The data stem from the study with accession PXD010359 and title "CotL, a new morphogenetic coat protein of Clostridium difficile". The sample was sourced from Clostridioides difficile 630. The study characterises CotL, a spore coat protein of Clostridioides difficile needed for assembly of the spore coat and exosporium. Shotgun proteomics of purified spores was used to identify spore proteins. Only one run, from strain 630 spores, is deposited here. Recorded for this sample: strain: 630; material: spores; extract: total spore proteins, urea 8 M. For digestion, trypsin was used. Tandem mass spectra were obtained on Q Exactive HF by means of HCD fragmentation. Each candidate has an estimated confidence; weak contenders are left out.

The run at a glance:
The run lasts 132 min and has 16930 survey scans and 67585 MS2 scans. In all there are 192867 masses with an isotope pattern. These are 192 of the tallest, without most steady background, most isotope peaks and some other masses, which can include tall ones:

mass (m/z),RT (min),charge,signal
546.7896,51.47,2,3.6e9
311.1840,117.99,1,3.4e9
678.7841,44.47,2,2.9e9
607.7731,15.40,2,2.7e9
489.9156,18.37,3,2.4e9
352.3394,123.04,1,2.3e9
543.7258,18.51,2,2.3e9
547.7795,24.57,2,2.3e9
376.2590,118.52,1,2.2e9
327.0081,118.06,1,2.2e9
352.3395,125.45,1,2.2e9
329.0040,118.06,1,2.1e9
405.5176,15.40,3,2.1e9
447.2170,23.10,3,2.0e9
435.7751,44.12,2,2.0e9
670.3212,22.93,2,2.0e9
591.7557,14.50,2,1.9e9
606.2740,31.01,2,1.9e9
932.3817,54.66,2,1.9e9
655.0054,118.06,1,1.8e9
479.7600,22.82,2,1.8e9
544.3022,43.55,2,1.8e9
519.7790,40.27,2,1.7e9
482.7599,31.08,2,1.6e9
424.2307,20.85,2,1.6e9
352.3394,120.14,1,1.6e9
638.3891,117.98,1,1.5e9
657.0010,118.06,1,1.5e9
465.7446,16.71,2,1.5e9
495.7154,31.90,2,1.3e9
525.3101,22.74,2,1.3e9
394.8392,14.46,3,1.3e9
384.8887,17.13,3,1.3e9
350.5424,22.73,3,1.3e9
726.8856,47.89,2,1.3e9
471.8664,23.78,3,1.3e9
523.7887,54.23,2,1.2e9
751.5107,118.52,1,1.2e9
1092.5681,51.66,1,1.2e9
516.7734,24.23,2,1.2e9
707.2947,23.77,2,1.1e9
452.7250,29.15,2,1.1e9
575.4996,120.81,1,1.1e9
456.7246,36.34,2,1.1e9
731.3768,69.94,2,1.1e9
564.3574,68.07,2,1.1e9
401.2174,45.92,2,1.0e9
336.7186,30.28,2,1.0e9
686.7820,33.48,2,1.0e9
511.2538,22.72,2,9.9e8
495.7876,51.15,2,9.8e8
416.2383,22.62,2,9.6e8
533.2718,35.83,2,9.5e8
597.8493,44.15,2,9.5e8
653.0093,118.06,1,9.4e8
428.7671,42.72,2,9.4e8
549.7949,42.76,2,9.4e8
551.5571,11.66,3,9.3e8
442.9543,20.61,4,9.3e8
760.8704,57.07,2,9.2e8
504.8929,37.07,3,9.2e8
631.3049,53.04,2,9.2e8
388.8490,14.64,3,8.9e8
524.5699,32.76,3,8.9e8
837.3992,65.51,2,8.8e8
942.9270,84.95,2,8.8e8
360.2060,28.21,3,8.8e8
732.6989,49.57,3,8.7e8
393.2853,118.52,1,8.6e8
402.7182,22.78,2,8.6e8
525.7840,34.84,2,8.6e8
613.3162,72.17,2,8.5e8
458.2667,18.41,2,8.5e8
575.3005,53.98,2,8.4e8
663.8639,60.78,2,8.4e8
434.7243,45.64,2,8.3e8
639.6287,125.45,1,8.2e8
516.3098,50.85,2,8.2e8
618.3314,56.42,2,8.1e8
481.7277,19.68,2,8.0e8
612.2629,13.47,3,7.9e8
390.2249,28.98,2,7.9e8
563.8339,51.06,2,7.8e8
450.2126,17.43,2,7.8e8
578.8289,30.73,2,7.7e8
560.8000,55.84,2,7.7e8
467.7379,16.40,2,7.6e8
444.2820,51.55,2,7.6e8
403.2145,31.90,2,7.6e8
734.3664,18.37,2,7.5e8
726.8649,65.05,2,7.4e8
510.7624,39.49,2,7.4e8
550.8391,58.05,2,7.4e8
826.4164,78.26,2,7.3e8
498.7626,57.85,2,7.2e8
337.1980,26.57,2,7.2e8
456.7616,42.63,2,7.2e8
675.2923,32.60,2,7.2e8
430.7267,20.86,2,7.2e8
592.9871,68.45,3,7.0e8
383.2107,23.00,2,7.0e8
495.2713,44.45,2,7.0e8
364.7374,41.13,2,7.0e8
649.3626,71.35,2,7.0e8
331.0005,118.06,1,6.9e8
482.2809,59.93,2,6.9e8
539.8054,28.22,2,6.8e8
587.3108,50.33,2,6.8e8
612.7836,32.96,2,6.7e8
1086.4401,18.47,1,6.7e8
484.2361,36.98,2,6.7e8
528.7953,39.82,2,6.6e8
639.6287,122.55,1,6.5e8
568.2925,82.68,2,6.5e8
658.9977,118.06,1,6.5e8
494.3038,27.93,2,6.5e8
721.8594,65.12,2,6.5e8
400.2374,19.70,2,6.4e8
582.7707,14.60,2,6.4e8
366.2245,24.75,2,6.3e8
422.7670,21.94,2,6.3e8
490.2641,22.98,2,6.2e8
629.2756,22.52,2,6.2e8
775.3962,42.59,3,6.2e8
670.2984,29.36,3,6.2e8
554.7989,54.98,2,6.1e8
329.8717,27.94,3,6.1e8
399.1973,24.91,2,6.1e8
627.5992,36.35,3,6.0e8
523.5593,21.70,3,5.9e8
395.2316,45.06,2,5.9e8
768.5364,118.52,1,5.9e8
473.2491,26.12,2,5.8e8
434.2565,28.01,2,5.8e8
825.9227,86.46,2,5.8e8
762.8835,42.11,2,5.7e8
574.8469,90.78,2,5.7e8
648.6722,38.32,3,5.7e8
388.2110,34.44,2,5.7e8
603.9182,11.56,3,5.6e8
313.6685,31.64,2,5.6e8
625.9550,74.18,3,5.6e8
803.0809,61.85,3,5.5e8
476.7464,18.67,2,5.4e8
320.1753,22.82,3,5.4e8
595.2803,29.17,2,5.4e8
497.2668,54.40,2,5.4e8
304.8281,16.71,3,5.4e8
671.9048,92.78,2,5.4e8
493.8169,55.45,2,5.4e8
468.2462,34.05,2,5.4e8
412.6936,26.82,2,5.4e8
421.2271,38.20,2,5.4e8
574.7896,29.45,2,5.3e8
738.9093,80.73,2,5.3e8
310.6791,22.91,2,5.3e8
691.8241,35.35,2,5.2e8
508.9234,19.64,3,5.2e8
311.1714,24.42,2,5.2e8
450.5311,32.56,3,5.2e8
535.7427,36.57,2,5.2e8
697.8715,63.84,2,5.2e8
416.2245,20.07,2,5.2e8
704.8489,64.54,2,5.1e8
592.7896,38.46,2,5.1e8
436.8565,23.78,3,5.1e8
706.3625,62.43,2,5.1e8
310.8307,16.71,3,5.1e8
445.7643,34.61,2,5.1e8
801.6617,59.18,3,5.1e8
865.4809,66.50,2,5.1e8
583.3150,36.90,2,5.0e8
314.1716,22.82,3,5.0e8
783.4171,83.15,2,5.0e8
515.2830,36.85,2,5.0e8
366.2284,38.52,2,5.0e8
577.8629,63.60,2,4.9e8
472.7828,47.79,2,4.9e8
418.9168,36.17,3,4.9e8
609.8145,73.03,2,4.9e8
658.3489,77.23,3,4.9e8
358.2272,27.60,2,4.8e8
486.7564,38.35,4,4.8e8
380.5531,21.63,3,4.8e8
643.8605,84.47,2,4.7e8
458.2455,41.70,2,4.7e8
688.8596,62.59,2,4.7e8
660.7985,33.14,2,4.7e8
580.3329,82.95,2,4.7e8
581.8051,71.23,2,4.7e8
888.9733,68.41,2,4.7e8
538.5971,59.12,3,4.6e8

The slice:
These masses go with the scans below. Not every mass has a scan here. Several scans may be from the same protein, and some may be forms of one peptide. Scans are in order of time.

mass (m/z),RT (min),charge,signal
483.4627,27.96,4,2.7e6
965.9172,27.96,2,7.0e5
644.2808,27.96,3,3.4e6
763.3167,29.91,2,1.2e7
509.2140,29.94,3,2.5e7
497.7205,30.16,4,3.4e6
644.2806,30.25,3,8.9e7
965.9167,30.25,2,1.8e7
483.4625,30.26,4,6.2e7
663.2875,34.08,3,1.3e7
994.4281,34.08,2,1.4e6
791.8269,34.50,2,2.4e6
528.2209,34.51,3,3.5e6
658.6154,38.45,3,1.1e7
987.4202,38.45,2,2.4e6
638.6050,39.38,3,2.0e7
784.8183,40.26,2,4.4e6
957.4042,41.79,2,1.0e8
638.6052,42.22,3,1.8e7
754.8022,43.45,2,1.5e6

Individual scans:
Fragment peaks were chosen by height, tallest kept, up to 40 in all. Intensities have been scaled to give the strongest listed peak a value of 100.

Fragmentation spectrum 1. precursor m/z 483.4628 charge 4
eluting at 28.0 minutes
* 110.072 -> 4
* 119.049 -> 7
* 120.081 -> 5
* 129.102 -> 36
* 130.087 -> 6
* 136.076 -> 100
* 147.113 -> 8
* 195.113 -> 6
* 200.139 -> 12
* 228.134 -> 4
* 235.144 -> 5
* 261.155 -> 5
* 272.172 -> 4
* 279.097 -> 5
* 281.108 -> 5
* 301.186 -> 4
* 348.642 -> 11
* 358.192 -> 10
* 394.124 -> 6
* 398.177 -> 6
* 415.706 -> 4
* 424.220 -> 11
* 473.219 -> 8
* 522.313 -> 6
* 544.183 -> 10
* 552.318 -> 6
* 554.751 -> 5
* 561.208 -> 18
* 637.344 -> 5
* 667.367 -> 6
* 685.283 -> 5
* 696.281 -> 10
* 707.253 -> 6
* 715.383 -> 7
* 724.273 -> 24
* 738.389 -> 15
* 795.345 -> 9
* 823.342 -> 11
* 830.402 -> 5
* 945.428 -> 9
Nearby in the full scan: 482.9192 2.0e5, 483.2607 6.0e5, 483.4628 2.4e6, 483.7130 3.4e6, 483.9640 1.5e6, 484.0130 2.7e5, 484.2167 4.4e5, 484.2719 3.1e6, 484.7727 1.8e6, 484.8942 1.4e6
Fragment matches:
147.113: y1
261.155: y2
424.220: y3
552.318: y4
715.383: y5
358.192: y5(2+)
830.402: y6
415.706: y6(2+)
945.428: y7
473.219: y7(2+)
554.751: y8(2+)
561.208: b4
281.108: b4(2+)
724.273: b5
823.342: b6
129.102: y1-18
130.087: y1-17
544.183: b4-17
707.253: b5-17
696.281: a5
795.345: a6
279.097: internal-DY
394.124: internal-YDD
136.076: imm Y
Rank 1: C[Carbamidomethyl]ERDYVYDDYKYNK
Confidence: high
Protein: YmaF family (BN1095_1300077, A0A031WGR9)

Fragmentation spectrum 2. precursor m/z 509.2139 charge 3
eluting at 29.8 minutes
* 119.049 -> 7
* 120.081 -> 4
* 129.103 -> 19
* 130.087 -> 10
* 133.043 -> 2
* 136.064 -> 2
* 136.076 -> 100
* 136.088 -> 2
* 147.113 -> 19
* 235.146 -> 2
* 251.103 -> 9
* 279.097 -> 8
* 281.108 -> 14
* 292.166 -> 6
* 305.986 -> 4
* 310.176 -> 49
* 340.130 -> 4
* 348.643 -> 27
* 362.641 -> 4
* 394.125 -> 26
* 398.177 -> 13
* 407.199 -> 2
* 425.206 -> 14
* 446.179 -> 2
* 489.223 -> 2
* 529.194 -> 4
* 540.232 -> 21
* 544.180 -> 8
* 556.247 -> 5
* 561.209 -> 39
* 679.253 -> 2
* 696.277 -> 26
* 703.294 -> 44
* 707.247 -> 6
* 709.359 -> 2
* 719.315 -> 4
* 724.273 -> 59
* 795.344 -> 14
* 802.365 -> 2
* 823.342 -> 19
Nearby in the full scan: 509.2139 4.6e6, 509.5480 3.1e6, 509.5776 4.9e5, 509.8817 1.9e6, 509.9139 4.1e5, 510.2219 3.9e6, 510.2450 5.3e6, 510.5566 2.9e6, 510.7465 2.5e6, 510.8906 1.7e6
Against scan 1, the neutral mass is about 405.20 Da lighter. The peaks in common include that scan's b4, b4(2+), b5, b6 and y1. Shifted by that mass: scan 1's y5 to 310.176 (y2 here), y6 to 425.206 (y3 here), y7 to 540.232 (y4 here).
Fragment matches:
147.113: y1
310.176: y2
425.206: y3
540.232: y4
703.294: y5
802.365: y6
446.179: b3
561.209: b4
281.108: b4(2+)
724.273: b5
362.641: b5(2+)
823.342: b6
129.103: y1-18
130.087: y1-17
292.166: y2-18
544.180: b4-17
707.247: b5-17
133.043: a1
696.277: a5
795.344: a6
251.103: internal-DY-28
279.097: internal-DY
394.125: internal-YDD
136.076: imm Y
Rank 1: C[Carbamidomethyl]ERDYVYDDYK
Confidence: high
Protein: YmaF family (BN1095_1300077, A0A031WGR9)

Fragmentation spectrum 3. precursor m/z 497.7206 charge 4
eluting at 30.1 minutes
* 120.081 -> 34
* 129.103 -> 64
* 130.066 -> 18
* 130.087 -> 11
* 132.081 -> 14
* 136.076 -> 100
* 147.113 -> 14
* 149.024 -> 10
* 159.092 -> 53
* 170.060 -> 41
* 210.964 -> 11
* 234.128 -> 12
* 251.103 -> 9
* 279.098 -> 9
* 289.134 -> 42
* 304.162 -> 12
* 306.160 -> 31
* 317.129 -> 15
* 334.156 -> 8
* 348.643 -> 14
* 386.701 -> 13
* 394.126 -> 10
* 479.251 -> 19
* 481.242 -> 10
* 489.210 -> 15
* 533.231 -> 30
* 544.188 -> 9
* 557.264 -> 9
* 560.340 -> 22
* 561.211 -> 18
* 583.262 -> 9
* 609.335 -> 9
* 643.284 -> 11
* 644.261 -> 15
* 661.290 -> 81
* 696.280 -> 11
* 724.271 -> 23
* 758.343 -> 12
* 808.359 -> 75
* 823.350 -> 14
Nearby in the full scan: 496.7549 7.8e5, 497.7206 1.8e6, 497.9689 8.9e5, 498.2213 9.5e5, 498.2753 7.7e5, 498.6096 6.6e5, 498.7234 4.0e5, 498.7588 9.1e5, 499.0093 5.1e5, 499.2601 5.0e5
Fragment matches: nothing assigned
Rank 1: unknown

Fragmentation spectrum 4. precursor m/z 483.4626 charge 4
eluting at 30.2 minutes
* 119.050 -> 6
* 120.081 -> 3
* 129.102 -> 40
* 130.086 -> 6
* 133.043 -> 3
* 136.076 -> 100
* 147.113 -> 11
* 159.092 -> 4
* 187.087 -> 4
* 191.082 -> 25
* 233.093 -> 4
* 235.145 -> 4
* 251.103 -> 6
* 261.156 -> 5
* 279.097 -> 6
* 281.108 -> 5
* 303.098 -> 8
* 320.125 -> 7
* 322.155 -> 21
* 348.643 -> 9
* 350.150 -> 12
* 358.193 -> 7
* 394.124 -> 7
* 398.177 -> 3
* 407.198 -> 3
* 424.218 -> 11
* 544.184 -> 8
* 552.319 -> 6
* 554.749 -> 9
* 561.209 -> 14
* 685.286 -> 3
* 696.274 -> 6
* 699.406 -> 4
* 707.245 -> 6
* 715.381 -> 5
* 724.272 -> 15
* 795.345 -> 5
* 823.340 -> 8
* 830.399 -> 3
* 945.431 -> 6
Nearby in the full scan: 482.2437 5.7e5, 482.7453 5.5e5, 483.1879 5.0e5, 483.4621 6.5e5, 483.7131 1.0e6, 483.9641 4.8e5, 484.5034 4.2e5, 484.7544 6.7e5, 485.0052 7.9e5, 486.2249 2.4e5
Same precursor as scan 1, but 2 min later. Shared peaks include that scan's y2, y3, y4, y5, y5(2+), y6, y7 and y8(2+).
Fragment matches:
147.113: y1
261.156: y2
424.218: y3
552.319: y4
715.381: y5
358.193: y5(2+)
830.399: y6
945.431: y7
554.749: y8(2+)
561.209: b4
281.108: b4(2+)
724.272: b5
823.340: b6
129.102: y1-18
130.086: y1-17
544.184: b4-17
707.245: b5-17
133.043: a1
696.274: a5
795.345: a6
251.103: internal-DY-28
279.097: internal-DY
394.124: internal-YDD
136.076: imm Y
Rank 1: C[Carbamidomethyl]ERDYVYDDYKYNK
Confidence: high
Protein: YmaF family (BN1095_1300077, A0A031WGR9)

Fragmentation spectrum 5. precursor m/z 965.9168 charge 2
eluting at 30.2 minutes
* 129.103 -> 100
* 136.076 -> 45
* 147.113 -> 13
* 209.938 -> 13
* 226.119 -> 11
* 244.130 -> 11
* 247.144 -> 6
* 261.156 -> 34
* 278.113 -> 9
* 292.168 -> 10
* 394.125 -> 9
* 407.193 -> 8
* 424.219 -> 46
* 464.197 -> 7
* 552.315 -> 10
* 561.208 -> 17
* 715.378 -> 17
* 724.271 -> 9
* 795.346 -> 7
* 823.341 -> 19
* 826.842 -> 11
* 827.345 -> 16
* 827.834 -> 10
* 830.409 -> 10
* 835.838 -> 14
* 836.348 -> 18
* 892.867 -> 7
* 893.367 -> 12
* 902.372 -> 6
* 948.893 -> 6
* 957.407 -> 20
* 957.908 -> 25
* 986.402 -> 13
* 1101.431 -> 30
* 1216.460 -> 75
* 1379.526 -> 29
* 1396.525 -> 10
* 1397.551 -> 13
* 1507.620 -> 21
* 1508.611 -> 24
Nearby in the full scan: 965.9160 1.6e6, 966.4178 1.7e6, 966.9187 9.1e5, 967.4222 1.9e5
Same neutral mass as scan 4, in a different charge state and at about the same time. Shared peaks include scan 4's b5, b6, y1, y2, y3, y4, y5 and y6.
Fragment matches:
147.113: y1
261.156: y2
424.219: y3
552.315: y4
715.378: y5
830.409: y6
561.208: b4
724.271: b5
823.341: b6
986.402: b7
1101.431: b8
1216.460: b9
1379.526: b10
1507.620: b11
835.838: b12(2+)
892.867: b13(2+)
129.103: y1-18
244.130: y2-17
407.193: y3-17
826.842: b12-18(2+)
795.346: a6
957.407: precursor-17(2+)
278.113: internal-YN
292.168: internal-YK
394.125: internal-YDD
136.076: imm Y
827.345: b12-18(2+) M+1
893.367: b13(2+) M+1
957.908: precursor-17(2+) M+1
1508.611: b11 M+1
Rank 1: C[Carbamidomethyl]ERDYVYDDYKYNK
Confidence: high
Protein: YmaF family (BN1095_1300077, A0A031WGR9)

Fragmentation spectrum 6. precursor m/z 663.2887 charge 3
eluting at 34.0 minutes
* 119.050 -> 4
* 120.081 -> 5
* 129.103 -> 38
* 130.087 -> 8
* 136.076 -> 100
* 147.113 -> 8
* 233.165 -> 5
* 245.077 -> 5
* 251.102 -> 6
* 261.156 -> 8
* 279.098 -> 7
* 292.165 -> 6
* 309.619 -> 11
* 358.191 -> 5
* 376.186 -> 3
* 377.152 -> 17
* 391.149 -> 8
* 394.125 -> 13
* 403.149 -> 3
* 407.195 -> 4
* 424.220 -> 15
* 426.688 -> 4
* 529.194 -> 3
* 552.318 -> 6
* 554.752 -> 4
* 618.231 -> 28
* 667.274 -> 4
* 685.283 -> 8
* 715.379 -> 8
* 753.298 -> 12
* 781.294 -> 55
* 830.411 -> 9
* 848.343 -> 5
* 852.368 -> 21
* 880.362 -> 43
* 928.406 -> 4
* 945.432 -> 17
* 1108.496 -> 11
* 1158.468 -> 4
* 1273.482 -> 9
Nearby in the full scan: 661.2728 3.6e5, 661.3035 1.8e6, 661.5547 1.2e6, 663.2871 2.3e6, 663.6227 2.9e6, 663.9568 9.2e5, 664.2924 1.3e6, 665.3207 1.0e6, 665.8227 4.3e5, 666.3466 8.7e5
Compared with scan 1, this peptide measures about 57.02 Da heavier. Recurring here: scan 1's y2, y3, y4, y5, y5(2+), y6, y7 and y8(2+). Shifted by that mass, divided by the ion's charge: scan 1's b4 to 618.231, b4(2+) to 309.619, b5 to 781.294, b6 to 880.362.
Fragment matches:
147.113: y1
261.156: y2
424.220: y3
552.318: y4
715.379: y5
358.191: y5(2+)
830.411: y6
945.432: y7
1108.496: y8
554.752: y8(2+)
618.231: b4
309.619: b4(2+)
781.294: b5
391.149: b5(2+)
880.362: b6
1273.482: b9
129.103: y1-18
130.087: y1-17
407.195: y3-17
928.406: y7-17
753.298: a5
852.368: a6
251.102: internal-DY-28
279.098: internal-DY
292.165: internal-YK
394.125: internal-YDD
136.076: imm Y
Rank 1: [Carbamidomethyl]-C[Carbamidomethyl]ERDYVYDDYKYNK
Confidence: medium
Protein: YmaF family (BN1095_1300077, A0A031WGR9), if the peptide is right

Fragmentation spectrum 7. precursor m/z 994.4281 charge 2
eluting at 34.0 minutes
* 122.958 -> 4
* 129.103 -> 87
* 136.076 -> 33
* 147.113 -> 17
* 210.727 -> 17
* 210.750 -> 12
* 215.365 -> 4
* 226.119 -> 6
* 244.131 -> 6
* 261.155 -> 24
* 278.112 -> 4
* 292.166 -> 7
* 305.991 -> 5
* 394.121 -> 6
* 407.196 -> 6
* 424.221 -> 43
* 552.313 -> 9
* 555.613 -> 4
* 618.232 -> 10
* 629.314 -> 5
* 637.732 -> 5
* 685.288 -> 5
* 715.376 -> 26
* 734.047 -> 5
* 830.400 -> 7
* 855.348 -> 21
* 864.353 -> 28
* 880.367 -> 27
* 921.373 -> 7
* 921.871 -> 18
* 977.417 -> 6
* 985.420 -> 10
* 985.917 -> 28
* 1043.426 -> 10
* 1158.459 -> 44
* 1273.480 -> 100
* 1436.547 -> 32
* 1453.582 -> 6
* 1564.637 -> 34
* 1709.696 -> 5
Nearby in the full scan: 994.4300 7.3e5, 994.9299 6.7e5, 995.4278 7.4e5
Fragment matches:
147.113: y1
261.155: y2
424.221: y3
552.313: y4
715.376: y5
830.400: y6
618.232: b4
880.367: b6
1043.426: b7
1158.459: b8
1273.480: b9
1436.547: b10
1564.637: b11
864.353: b12(2+)
921.373: b13(2+)
129.103: y1-18
244.131: y2-17
407.196: y3-17
1709.696: b12-18
855.348: b12-18(2+)
985.420: precursor-18(2+)
985.917: precursor-17(2+)
278.112: internal-YN
292.166: internal-YK
136.076: imm Y
Rank 1: [Carbamidomethyl]-C[Carbamidomethyl]ERDYVYDDYKYNK
Confidence: low
Other contenders: C[Carbamidomethyl]E[Carbamidomethyl]RDYVYDDYKYNK (very low); C[Carbamidomethyl]ERD[Carbamidomethyl]YVYDDYKYNK (very low)
Protein: YmaF family (BN1095_1300077, A0A031WGR9), if the peptide is right

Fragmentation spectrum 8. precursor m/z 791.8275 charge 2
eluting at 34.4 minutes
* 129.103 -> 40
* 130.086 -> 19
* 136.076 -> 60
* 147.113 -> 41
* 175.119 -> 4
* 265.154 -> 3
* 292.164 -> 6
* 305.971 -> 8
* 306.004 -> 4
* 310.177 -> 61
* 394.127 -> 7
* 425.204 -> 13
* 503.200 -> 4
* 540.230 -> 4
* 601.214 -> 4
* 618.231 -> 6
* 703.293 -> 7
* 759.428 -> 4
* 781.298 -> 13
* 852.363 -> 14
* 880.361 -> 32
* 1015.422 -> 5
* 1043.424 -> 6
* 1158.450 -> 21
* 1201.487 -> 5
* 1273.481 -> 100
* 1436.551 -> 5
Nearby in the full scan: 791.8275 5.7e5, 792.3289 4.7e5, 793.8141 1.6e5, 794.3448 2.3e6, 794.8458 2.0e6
Against scan 2, the neutral mass is about 57.02 Da heavier. Shared peaks include that scan's y1, y2, y3, y4 and y5. Shifted by that mass: scan 2's b3 to 503.200, b4 to 618.231, b5 to 781.298, b6 to 880.361.
Fragment matches:
147.113: y1
310.177: y2
425.204: y3
540.230: y4
703.293: y5
503.200: b3
618.231: b4
781.298: b5
880.361: b6
1043.424: b7
1158.450: b8
1273.481: b9
1436.551: b10
129.103: y1-18
130.086: y1-17
292.164: y2-18
852.363: a6
394.127: internal-YDD
136.076: imm Y
Rank 1: [Carbamidomethyl]-C[Carbamidomethyl]ERDYVYDDYK
Confidence: low
Other contenders: C[Carbamidomethyl]E[Carbamidomethyl]RDYVYDDYK (very low)
Protein: YmaF family (BN1095_1300077, A0A031WGR9), if the peptide is right

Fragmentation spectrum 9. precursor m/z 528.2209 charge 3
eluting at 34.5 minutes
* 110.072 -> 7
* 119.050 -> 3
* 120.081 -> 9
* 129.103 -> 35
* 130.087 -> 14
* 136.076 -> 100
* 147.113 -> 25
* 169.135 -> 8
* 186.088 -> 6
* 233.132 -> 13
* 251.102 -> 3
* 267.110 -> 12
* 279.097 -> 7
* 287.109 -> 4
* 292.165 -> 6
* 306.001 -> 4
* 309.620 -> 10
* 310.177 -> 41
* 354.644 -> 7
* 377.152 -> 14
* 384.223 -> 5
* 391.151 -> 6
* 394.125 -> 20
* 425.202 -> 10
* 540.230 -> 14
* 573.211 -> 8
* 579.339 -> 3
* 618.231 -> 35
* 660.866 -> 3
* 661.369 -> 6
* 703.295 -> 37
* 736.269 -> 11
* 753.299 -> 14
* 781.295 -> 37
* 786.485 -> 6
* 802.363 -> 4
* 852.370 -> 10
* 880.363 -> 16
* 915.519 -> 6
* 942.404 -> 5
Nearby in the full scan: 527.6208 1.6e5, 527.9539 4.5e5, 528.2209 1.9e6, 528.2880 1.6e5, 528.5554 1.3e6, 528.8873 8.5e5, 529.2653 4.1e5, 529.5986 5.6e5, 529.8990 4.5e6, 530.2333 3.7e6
Relative to scan 2, the neutral mass is about 57.02 Da heavier. Recurring here: that scan's y1, y2, y3, y4, y5 and y6. Shifted by that mass, divided by the ion's charge: that scan's b4 to 618.231, b4(2+) to 309.620, b5 to 781.295, b5(2+) to 391.151, b6 to 880.363.
Fragment matches:
147.113: y1
310.177: y2
425.202: y3
540.230: y4
703.295: y5
802.363: y6
618.231: b4
309.620: b4(2+)
781.295: b5
391.151: b5(2+)
880.363: b6
129.103: y1-18
130.087: y1-17
292.165: y2-18
753.299: a5
852.370: a6
251.102: internal-DY-28
279.097: internal-DY
394.125: internal-YDD
136.076: imm Y
Rank 1: [Carbamidomethyl]-C[Carbamidomethyl]ERDYVYDDYK
Confidence: medium
Other contenders: C[Carbamidomethyl]E[Carbamidomethyl]RDYVYDDYK (very low)
Protein: YmaF family (BN1095_1300077, A0A031WGR9), if the peptide is right

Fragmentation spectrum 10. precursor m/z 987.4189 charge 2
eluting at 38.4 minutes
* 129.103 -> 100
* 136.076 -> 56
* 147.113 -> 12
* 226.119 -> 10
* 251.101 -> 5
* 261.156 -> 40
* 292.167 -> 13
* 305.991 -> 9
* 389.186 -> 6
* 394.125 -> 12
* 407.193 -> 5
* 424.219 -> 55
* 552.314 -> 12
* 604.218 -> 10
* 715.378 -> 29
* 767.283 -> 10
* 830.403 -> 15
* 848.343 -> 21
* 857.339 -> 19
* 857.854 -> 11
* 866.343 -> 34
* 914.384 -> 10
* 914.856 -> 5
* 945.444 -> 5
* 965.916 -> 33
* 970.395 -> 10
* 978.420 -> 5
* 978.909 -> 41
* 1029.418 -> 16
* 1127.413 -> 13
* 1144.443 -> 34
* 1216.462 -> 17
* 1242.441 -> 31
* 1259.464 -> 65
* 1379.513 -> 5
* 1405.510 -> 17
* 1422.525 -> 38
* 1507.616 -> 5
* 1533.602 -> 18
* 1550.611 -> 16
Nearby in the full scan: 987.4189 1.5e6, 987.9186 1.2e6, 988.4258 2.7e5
Relative to scan 1, the neutral mass is about 43.00 Da heavier. Recurring here: that scan's y1, y2, y3, y4, y5, y6 and y7. Moved by the same mass: scan 1's b4 to 604.218, b5 to 767.283, b6 to 866.343.
Fragment matches:
147.113: y1
261.156: y2
424.219: y3
552.314: y4
715.378: y5
830.403: y6
945.444: y7
604.218: b4
767.283: b5
866.343: b6
1029.418: b7
1144.443: b8
1259.464: b9
1422.525: b10
1550.611: b11
857.339: b12(2+)
914.384: b13(2+)
129.103: y1-18
407.193: y3-17
848.343: b6-18
1127.413: b8-17
1242.441: b9-17
1405.510: b10-17
1533.602: b11-17
978.420: precursor-18(2+)
978.909: precursor-17(2+)
292.167: internal-YK
394.125: internal-YDD
136.076: imm Y
Rank 1: [Carbamyl]-C[Carbamidomethyl]ERDYVYDDYKYNK
Confidence: low
Protein: YmaF family (BN1095_1300077, A0A031WGR9), if the peptide is right

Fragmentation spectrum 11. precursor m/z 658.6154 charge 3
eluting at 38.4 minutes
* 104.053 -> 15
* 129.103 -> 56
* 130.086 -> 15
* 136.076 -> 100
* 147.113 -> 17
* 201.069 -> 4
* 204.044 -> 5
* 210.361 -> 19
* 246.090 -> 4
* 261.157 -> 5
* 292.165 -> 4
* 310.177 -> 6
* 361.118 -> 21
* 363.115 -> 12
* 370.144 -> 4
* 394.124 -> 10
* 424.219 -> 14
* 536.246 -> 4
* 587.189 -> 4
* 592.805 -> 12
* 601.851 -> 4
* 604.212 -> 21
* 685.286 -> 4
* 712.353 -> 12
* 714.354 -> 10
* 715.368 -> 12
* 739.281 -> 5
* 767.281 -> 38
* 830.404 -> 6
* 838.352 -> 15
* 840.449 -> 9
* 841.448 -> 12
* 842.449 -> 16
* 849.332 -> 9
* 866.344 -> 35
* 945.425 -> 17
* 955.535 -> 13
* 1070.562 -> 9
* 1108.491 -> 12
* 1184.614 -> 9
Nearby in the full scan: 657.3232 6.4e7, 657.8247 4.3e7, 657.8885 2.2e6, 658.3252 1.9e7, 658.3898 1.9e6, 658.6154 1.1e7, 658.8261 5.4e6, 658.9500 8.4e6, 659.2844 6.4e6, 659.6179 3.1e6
Relative to scan 1, this peptide measures about 43.00 Da heavier. The peaks in common include scan 1's y1, y2, y3, y5, y6 and y7. Shifted by that mass: that scan's b4 to 604.212, b5 to 767.281, b6 to 866.344.
Fragment matches:
147.113: y1
261.157: y2
424.219: y3
715.368: y5
830.404: y6
945.425: y7
1108.491: y8
204.044: b1
604.212: b4
767.281: b5
866.344: b6
129.103: y1-18
130.086: y1-17
587.189: b4-17
849.332: b6-17
739.281: a5
838.352: a6
292.165: internal-YK
394.124: internal-YDD
136.076: imm Y
Rank 1: [Carbamyl]-C[Carbamidomethyl]ERDYVYDDYKYNK
Confidence: fairly high
Protein: YmaF family (BN1095_1300077, A0A031WGR9)

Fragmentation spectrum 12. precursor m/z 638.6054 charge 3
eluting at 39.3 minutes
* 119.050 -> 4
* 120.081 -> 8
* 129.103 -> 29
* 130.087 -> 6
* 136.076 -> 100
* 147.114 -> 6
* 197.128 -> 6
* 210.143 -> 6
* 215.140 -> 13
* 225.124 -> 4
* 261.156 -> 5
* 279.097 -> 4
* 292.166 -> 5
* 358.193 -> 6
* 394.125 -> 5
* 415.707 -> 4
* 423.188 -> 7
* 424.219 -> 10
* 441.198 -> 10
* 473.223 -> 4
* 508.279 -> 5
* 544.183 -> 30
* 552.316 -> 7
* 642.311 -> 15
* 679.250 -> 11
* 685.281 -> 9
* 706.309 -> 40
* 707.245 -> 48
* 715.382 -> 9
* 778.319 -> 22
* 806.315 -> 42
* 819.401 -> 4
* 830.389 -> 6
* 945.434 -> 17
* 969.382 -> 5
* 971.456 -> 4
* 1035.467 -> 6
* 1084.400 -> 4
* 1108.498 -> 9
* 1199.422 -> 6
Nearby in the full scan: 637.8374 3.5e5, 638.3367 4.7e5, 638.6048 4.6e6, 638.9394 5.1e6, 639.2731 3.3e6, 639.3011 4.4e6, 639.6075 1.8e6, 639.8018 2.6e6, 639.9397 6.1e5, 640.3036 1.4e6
Against scan 5, the neutral mass is about 17.02 Da lighter. Recurring here: scan 5's y1, y2, y3, y4 and y5. Moved by the same mass: scan 5's b4 to 544.183, b5 to 707.245, b6 to 806.315, b7 to 969.382, b8 to 1084.400.
Fragment matches:
147.114: y1
261.156: y2
424.219: y3
552.316: y4
715.382: y5
358.193: y5(2+)
415.707: y6(2+)
945.434: y7
473.223: y7(2+)
1108.498: y8
544.183: b4
707.245: b5
806.315: b6
969.382: b7
1084.400: b8
1199.422: b9
129.103: y1-18
130.087: y1-17
679.250: a5
778.319: a6
279.097: internal-DY
292.166: internal-YK
394.125: internal-YDD
136.076: imm Y
Rank 1: C[Pyro-carbamidomethyl]ERDYVYDDYKYNK
Confidence: medium
Protein: YmaF family (BN1095_1300077, A0A031WGR9), if the peptide is right

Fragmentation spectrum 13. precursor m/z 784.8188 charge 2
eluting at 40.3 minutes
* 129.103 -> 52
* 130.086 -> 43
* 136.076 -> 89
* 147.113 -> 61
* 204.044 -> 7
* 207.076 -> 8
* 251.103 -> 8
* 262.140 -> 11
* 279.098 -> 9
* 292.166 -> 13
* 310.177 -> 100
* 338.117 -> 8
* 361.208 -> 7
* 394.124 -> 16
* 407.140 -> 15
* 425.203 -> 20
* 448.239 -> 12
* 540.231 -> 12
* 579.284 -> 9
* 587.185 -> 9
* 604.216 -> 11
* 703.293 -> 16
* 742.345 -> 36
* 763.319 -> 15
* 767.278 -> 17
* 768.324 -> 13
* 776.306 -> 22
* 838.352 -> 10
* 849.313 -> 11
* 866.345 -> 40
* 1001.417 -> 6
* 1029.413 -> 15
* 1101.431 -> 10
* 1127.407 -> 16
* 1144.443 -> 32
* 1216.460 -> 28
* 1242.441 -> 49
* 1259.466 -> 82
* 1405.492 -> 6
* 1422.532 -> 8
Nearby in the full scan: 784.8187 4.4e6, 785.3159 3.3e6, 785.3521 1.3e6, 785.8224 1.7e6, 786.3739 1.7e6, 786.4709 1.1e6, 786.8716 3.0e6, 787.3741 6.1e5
Compared with scan 2, this peptide measures about 43.00 Da heavier. Shared peaks include scan 2's y1, y2, y3, y4 and y5. Shifted by that mass: scan 2's b4 to 604.216, b5 to 767.278, b6 to 866.345.
Fragment matches:
147.113: y1
310.177: y2
425.203: y3
540.231: y4
703.293: y5
204.044: b1
604.216: b4
767.278: b5
866.345: b6
1029.413: b7
1144.443: b8
1259.466: b9
1422.532: b10
129.103: y1-18
130.086: y1-17
292.166: y2-18
587.185: b4-17
849.313: b6-17
1127.407: b8-17
1242.441: b9-17
1405.492: b10-17
838.352: a6
1001.417: a7
776.306: precursor-17(2+)
251.103: internal-DY-28
279.098: internal-DY
394.124: internal-YDD
136.076: imm Y
Rank 1: [Carbamyl]-C[Carbamidomethyl]ERDYVYDDYK
Confidence: medium
Protein: YmaF family (BN1095_1300077, A0A031WGR9), if the peptide is right

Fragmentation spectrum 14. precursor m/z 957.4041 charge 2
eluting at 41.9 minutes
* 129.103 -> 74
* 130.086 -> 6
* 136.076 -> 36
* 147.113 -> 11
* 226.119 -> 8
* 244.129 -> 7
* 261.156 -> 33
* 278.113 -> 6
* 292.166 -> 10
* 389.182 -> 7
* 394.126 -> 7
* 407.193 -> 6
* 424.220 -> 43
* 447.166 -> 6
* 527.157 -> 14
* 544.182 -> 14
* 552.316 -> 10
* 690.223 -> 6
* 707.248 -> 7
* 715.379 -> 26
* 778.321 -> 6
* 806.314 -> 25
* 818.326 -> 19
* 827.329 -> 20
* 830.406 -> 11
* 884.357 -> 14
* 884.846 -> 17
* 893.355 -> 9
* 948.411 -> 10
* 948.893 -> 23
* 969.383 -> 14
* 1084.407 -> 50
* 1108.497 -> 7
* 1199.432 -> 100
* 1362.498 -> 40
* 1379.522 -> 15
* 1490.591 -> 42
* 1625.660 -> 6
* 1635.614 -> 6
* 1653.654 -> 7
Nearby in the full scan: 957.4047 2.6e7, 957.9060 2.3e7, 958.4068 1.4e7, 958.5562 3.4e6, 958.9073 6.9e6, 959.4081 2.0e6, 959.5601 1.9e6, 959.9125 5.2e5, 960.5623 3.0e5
Compared with scan 5, the neutral mass is about 17.03 Da lighter. Shared peaks include scan 5's y1, y2, y3, y4, y5 and y6. Moved by the same mass: scan 5's b4 to 544.182, b5 to 707.248, b6 to 806.314, b7 to 969.383, b8 to 1084.407.
Fragment matches:
147.113: y1
261.156: y2
424.220: y3
552.316: y4
715.379: y5
830.406: y6
1108.497: y8
544.182: b4
707.248: b5
806.314: b6
969.383: b7
1084.407: b8
1199.432: b9
1362.498: b10
1490.591: b11
1653.654: b12
827.329: b12(2+)
884.357: b13(2+)
129.103: y1-18
130.086: y1-17
244.129: y2-17
407.193: y3-17
527.157: b4-17
690.223: b5-17
818.326: b12-18(2+)
778.321: a6
1625.660: a12
948.411: precursor-18(2+)
948.893: precursor-17(2+)
278.113: internal-YN
292.166: internal-YK
394.126: internal-YDD
136.076: imm Y
Rank 1: C[Pyro-carbamidomethyl]ERDYVYDDYKYNK
Confidence: medium
Protein: YmaF family (BN1095_1300077, A0A031WGR9), if the peptide is right

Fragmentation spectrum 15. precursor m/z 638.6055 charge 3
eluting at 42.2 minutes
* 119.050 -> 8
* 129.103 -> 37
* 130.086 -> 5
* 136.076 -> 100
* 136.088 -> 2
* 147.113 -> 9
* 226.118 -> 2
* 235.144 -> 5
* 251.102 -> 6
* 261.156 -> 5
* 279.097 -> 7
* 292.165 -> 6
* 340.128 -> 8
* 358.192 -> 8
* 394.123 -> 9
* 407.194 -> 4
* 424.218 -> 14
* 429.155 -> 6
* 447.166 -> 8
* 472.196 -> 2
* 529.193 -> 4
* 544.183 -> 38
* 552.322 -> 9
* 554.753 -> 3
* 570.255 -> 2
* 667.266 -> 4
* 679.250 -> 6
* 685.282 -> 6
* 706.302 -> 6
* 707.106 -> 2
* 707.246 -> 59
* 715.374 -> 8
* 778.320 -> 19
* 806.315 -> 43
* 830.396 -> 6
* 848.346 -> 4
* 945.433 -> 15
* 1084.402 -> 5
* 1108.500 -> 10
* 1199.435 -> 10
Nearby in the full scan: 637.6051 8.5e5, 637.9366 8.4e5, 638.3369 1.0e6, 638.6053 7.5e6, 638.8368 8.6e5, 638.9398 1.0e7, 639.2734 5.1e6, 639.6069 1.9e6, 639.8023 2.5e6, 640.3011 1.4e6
Against scan 5, this peptide measures about 17.02 Da lighter. The peaks in common include that scan's y1, y2, y3, y4, y5 and y6. Shifted by that mass: scan 5's b4 to 544.183, b5 to 707.246, b6 to 806.315, b8 to 1084.402, b9 to 1199.435.
Fragment matches:
147.113: y1
261.156: y2
424.218: y3
552.322: y4
715.374: y5
358.192: y5(2+)
830.396: y6
945.433: y7
1108.500: y8
554.753: y8(2+)
429.155: b3
544.183: b4
707.246: b5
806.315: b6
1084.402: b8
1199.435: b9
129.103: y1-18
130.086: y1-17
407.194: y3-17
679.250: a5
778.320: a6
251.102: internal-DY-28
279.097: internal-DY
292.165: internal-YK
394.123: internal-YDD
570.255: internal-DYKY
136.076: imm Y
Rank 1: C[Pyro-carbamidomethyl]ERDYVYDDYKYNK
Confidence: medium
Protein: YmaF family (BN1095_1300077, A0A031WGR9), if the peptide is right

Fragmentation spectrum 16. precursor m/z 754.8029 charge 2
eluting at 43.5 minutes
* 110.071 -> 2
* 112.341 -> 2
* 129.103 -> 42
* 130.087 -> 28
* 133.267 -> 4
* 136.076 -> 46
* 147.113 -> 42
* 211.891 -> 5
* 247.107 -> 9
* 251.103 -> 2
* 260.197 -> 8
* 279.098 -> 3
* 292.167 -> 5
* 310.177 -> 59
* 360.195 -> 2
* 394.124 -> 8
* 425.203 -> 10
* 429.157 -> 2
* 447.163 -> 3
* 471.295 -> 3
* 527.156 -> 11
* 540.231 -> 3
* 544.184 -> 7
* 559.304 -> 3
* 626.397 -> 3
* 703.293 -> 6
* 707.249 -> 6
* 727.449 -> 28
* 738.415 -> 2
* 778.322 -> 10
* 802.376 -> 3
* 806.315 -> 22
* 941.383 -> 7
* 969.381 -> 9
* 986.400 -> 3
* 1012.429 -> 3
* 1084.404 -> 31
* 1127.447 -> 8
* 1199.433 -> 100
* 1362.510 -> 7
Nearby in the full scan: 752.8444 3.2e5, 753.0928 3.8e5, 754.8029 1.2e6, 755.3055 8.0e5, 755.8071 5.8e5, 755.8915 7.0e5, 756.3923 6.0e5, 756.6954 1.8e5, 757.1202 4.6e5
Compared with scan 2, the neutral mass is about 17.03 Da lighter. The peaks in common include scan 2's y1, y2, y3, y4 and y5. Moved by the same mass: that scan's b3 to 429.157, b4 to 544.184, b5 to 707.249, b6 to 806.315.
Fragment matches:
147.113: y1
310.177: y2
425.203: y3
540.231: y4
703.293: y5
429.157: b3
544.184: b4
707.249: b5
806.315: b6
969.381: b7
1084.404: b8
1199.433: b9
1362.510: b10
129.103: y1-18
130.087: y1-17
292.167: y2-18
527.156: b4-17
778.322: a6
941.383: a7
251.103: internal-DY-28
279.098: internal-DY
394.124: internal-YDD
136.076: imm Y
Rank 1: C[Pyro-carbamidomethyl]ERDYVYDDYK
Confidence: medium
Protein: YmaF family (BN1095_1300077, A0A031WGR9), if the peptide is right

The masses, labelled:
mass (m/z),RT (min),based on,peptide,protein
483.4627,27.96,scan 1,C[Carbamidomethyl]ERDYVYDDYKYNK,YmaF family (A0A031WGR9)
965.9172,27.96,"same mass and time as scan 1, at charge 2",C[Carbamidomethyl]ERDYVYDDYKYNK,YmaF family (A0A031WGR9)
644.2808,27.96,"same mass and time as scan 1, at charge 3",C[Carbamidomethyl]ERDYVYDDYKYNK,YmaF family (A0A031WGR9)
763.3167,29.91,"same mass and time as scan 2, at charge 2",C[Carbamidomethyl]ERDYVYDDYK,YmaF family (A0A031WGR9)
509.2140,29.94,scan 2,C[Carbamidomethyl]ERDYVYDDYK,YmaF family (A0A031WGR9)
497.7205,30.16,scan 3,unknown,-
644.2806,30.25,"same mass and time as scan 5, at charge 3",C[Carbamidomethyl]ERDYVYDDYKYNK,YmaF family (A0A031WGR9)
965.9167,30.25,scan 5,C[Carbamidomethyl]ERDYVYDDYKYNK,YmaF family (A0A031WGR9)
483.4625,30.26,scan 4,C[Carbamidomethyl]ERDYVYDDYKYNK,YmaF family (A0A031WGR9)
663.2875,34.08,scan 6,[Carbamidomethyl]-C[Carbamidomethyl]ERDYVYDDYKYNK (uncertain),"YmaF family (A0A031WGR9), if the peptide is right"
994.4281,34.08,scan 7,[Carbamidomethyl]-C[Carbamidomethyl]ERDYVYDDYKYNK (only a guess),"YmaF family (A0A031WGR9), if the peptide is right"
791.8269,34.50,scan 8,[Carbamidomethyl]-C[Carbamidomethyl]ERDYVYDDYK (uncertain),"YmaF family (A0A031WGR9), if the peptide is right"
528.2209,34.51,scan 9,[Carbamidomethyl]-C[Carbamidomethyl]ERDYVYDDYK (uncertain),"YmaF family (A0A031WGR9), if the peptide is right"
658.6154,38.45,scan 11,[Carbamyl]-C[Carbamidomethyl]ERDYVYDDYKYNK,YmaF family (A0A031WGR9)
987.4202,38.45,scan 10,[Carbamyl]-C[Carbamidomethyl]ERDYVYDDYKYNK (uncertain),"YmaF family (A0A031WGR9), if the peptide is right"
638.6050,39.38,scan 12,C[Pyro-carbamidomethyl]ERDYVYDDYKYNK (uncertain),"YmaF family (A0A031WGR9), if the peptide is right"
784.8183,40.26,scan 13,[Carbamyl]-C[Carbamidomethyl]ERDYVYDDYK (uncertain),"YmaF family (A0A031WGR9), if the peptide is right"
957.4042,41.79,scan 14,C[Pyro-carbamidomethyl]ERDYVYDDYKYNK (uncertain),"YmaF family (A0A031WGR9), if the peptide is right"
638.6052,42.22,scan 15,C[Pyro-carbamidomethyl]ERDYVYDDYKYNK (uncertain),"YmaF family (A0A031WGR9), if the peptide is right"
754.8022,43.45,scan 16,C[Pyro-carbamidomethyl]ERDYVYDDYK (uncertain),"YmaF family (A0A031WGR9), if the peptide is right"

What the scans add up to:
- Scans 1, 2, 4, 5 and 11: 2 peptides of YmaF family (BN1095_1300077, A0A031WGR9). These scans cover residues 8-21 of its 134 residues. Scans 6, 7, 8, 9, 10, 12, 13, 14, 15 and 16 may belong here too.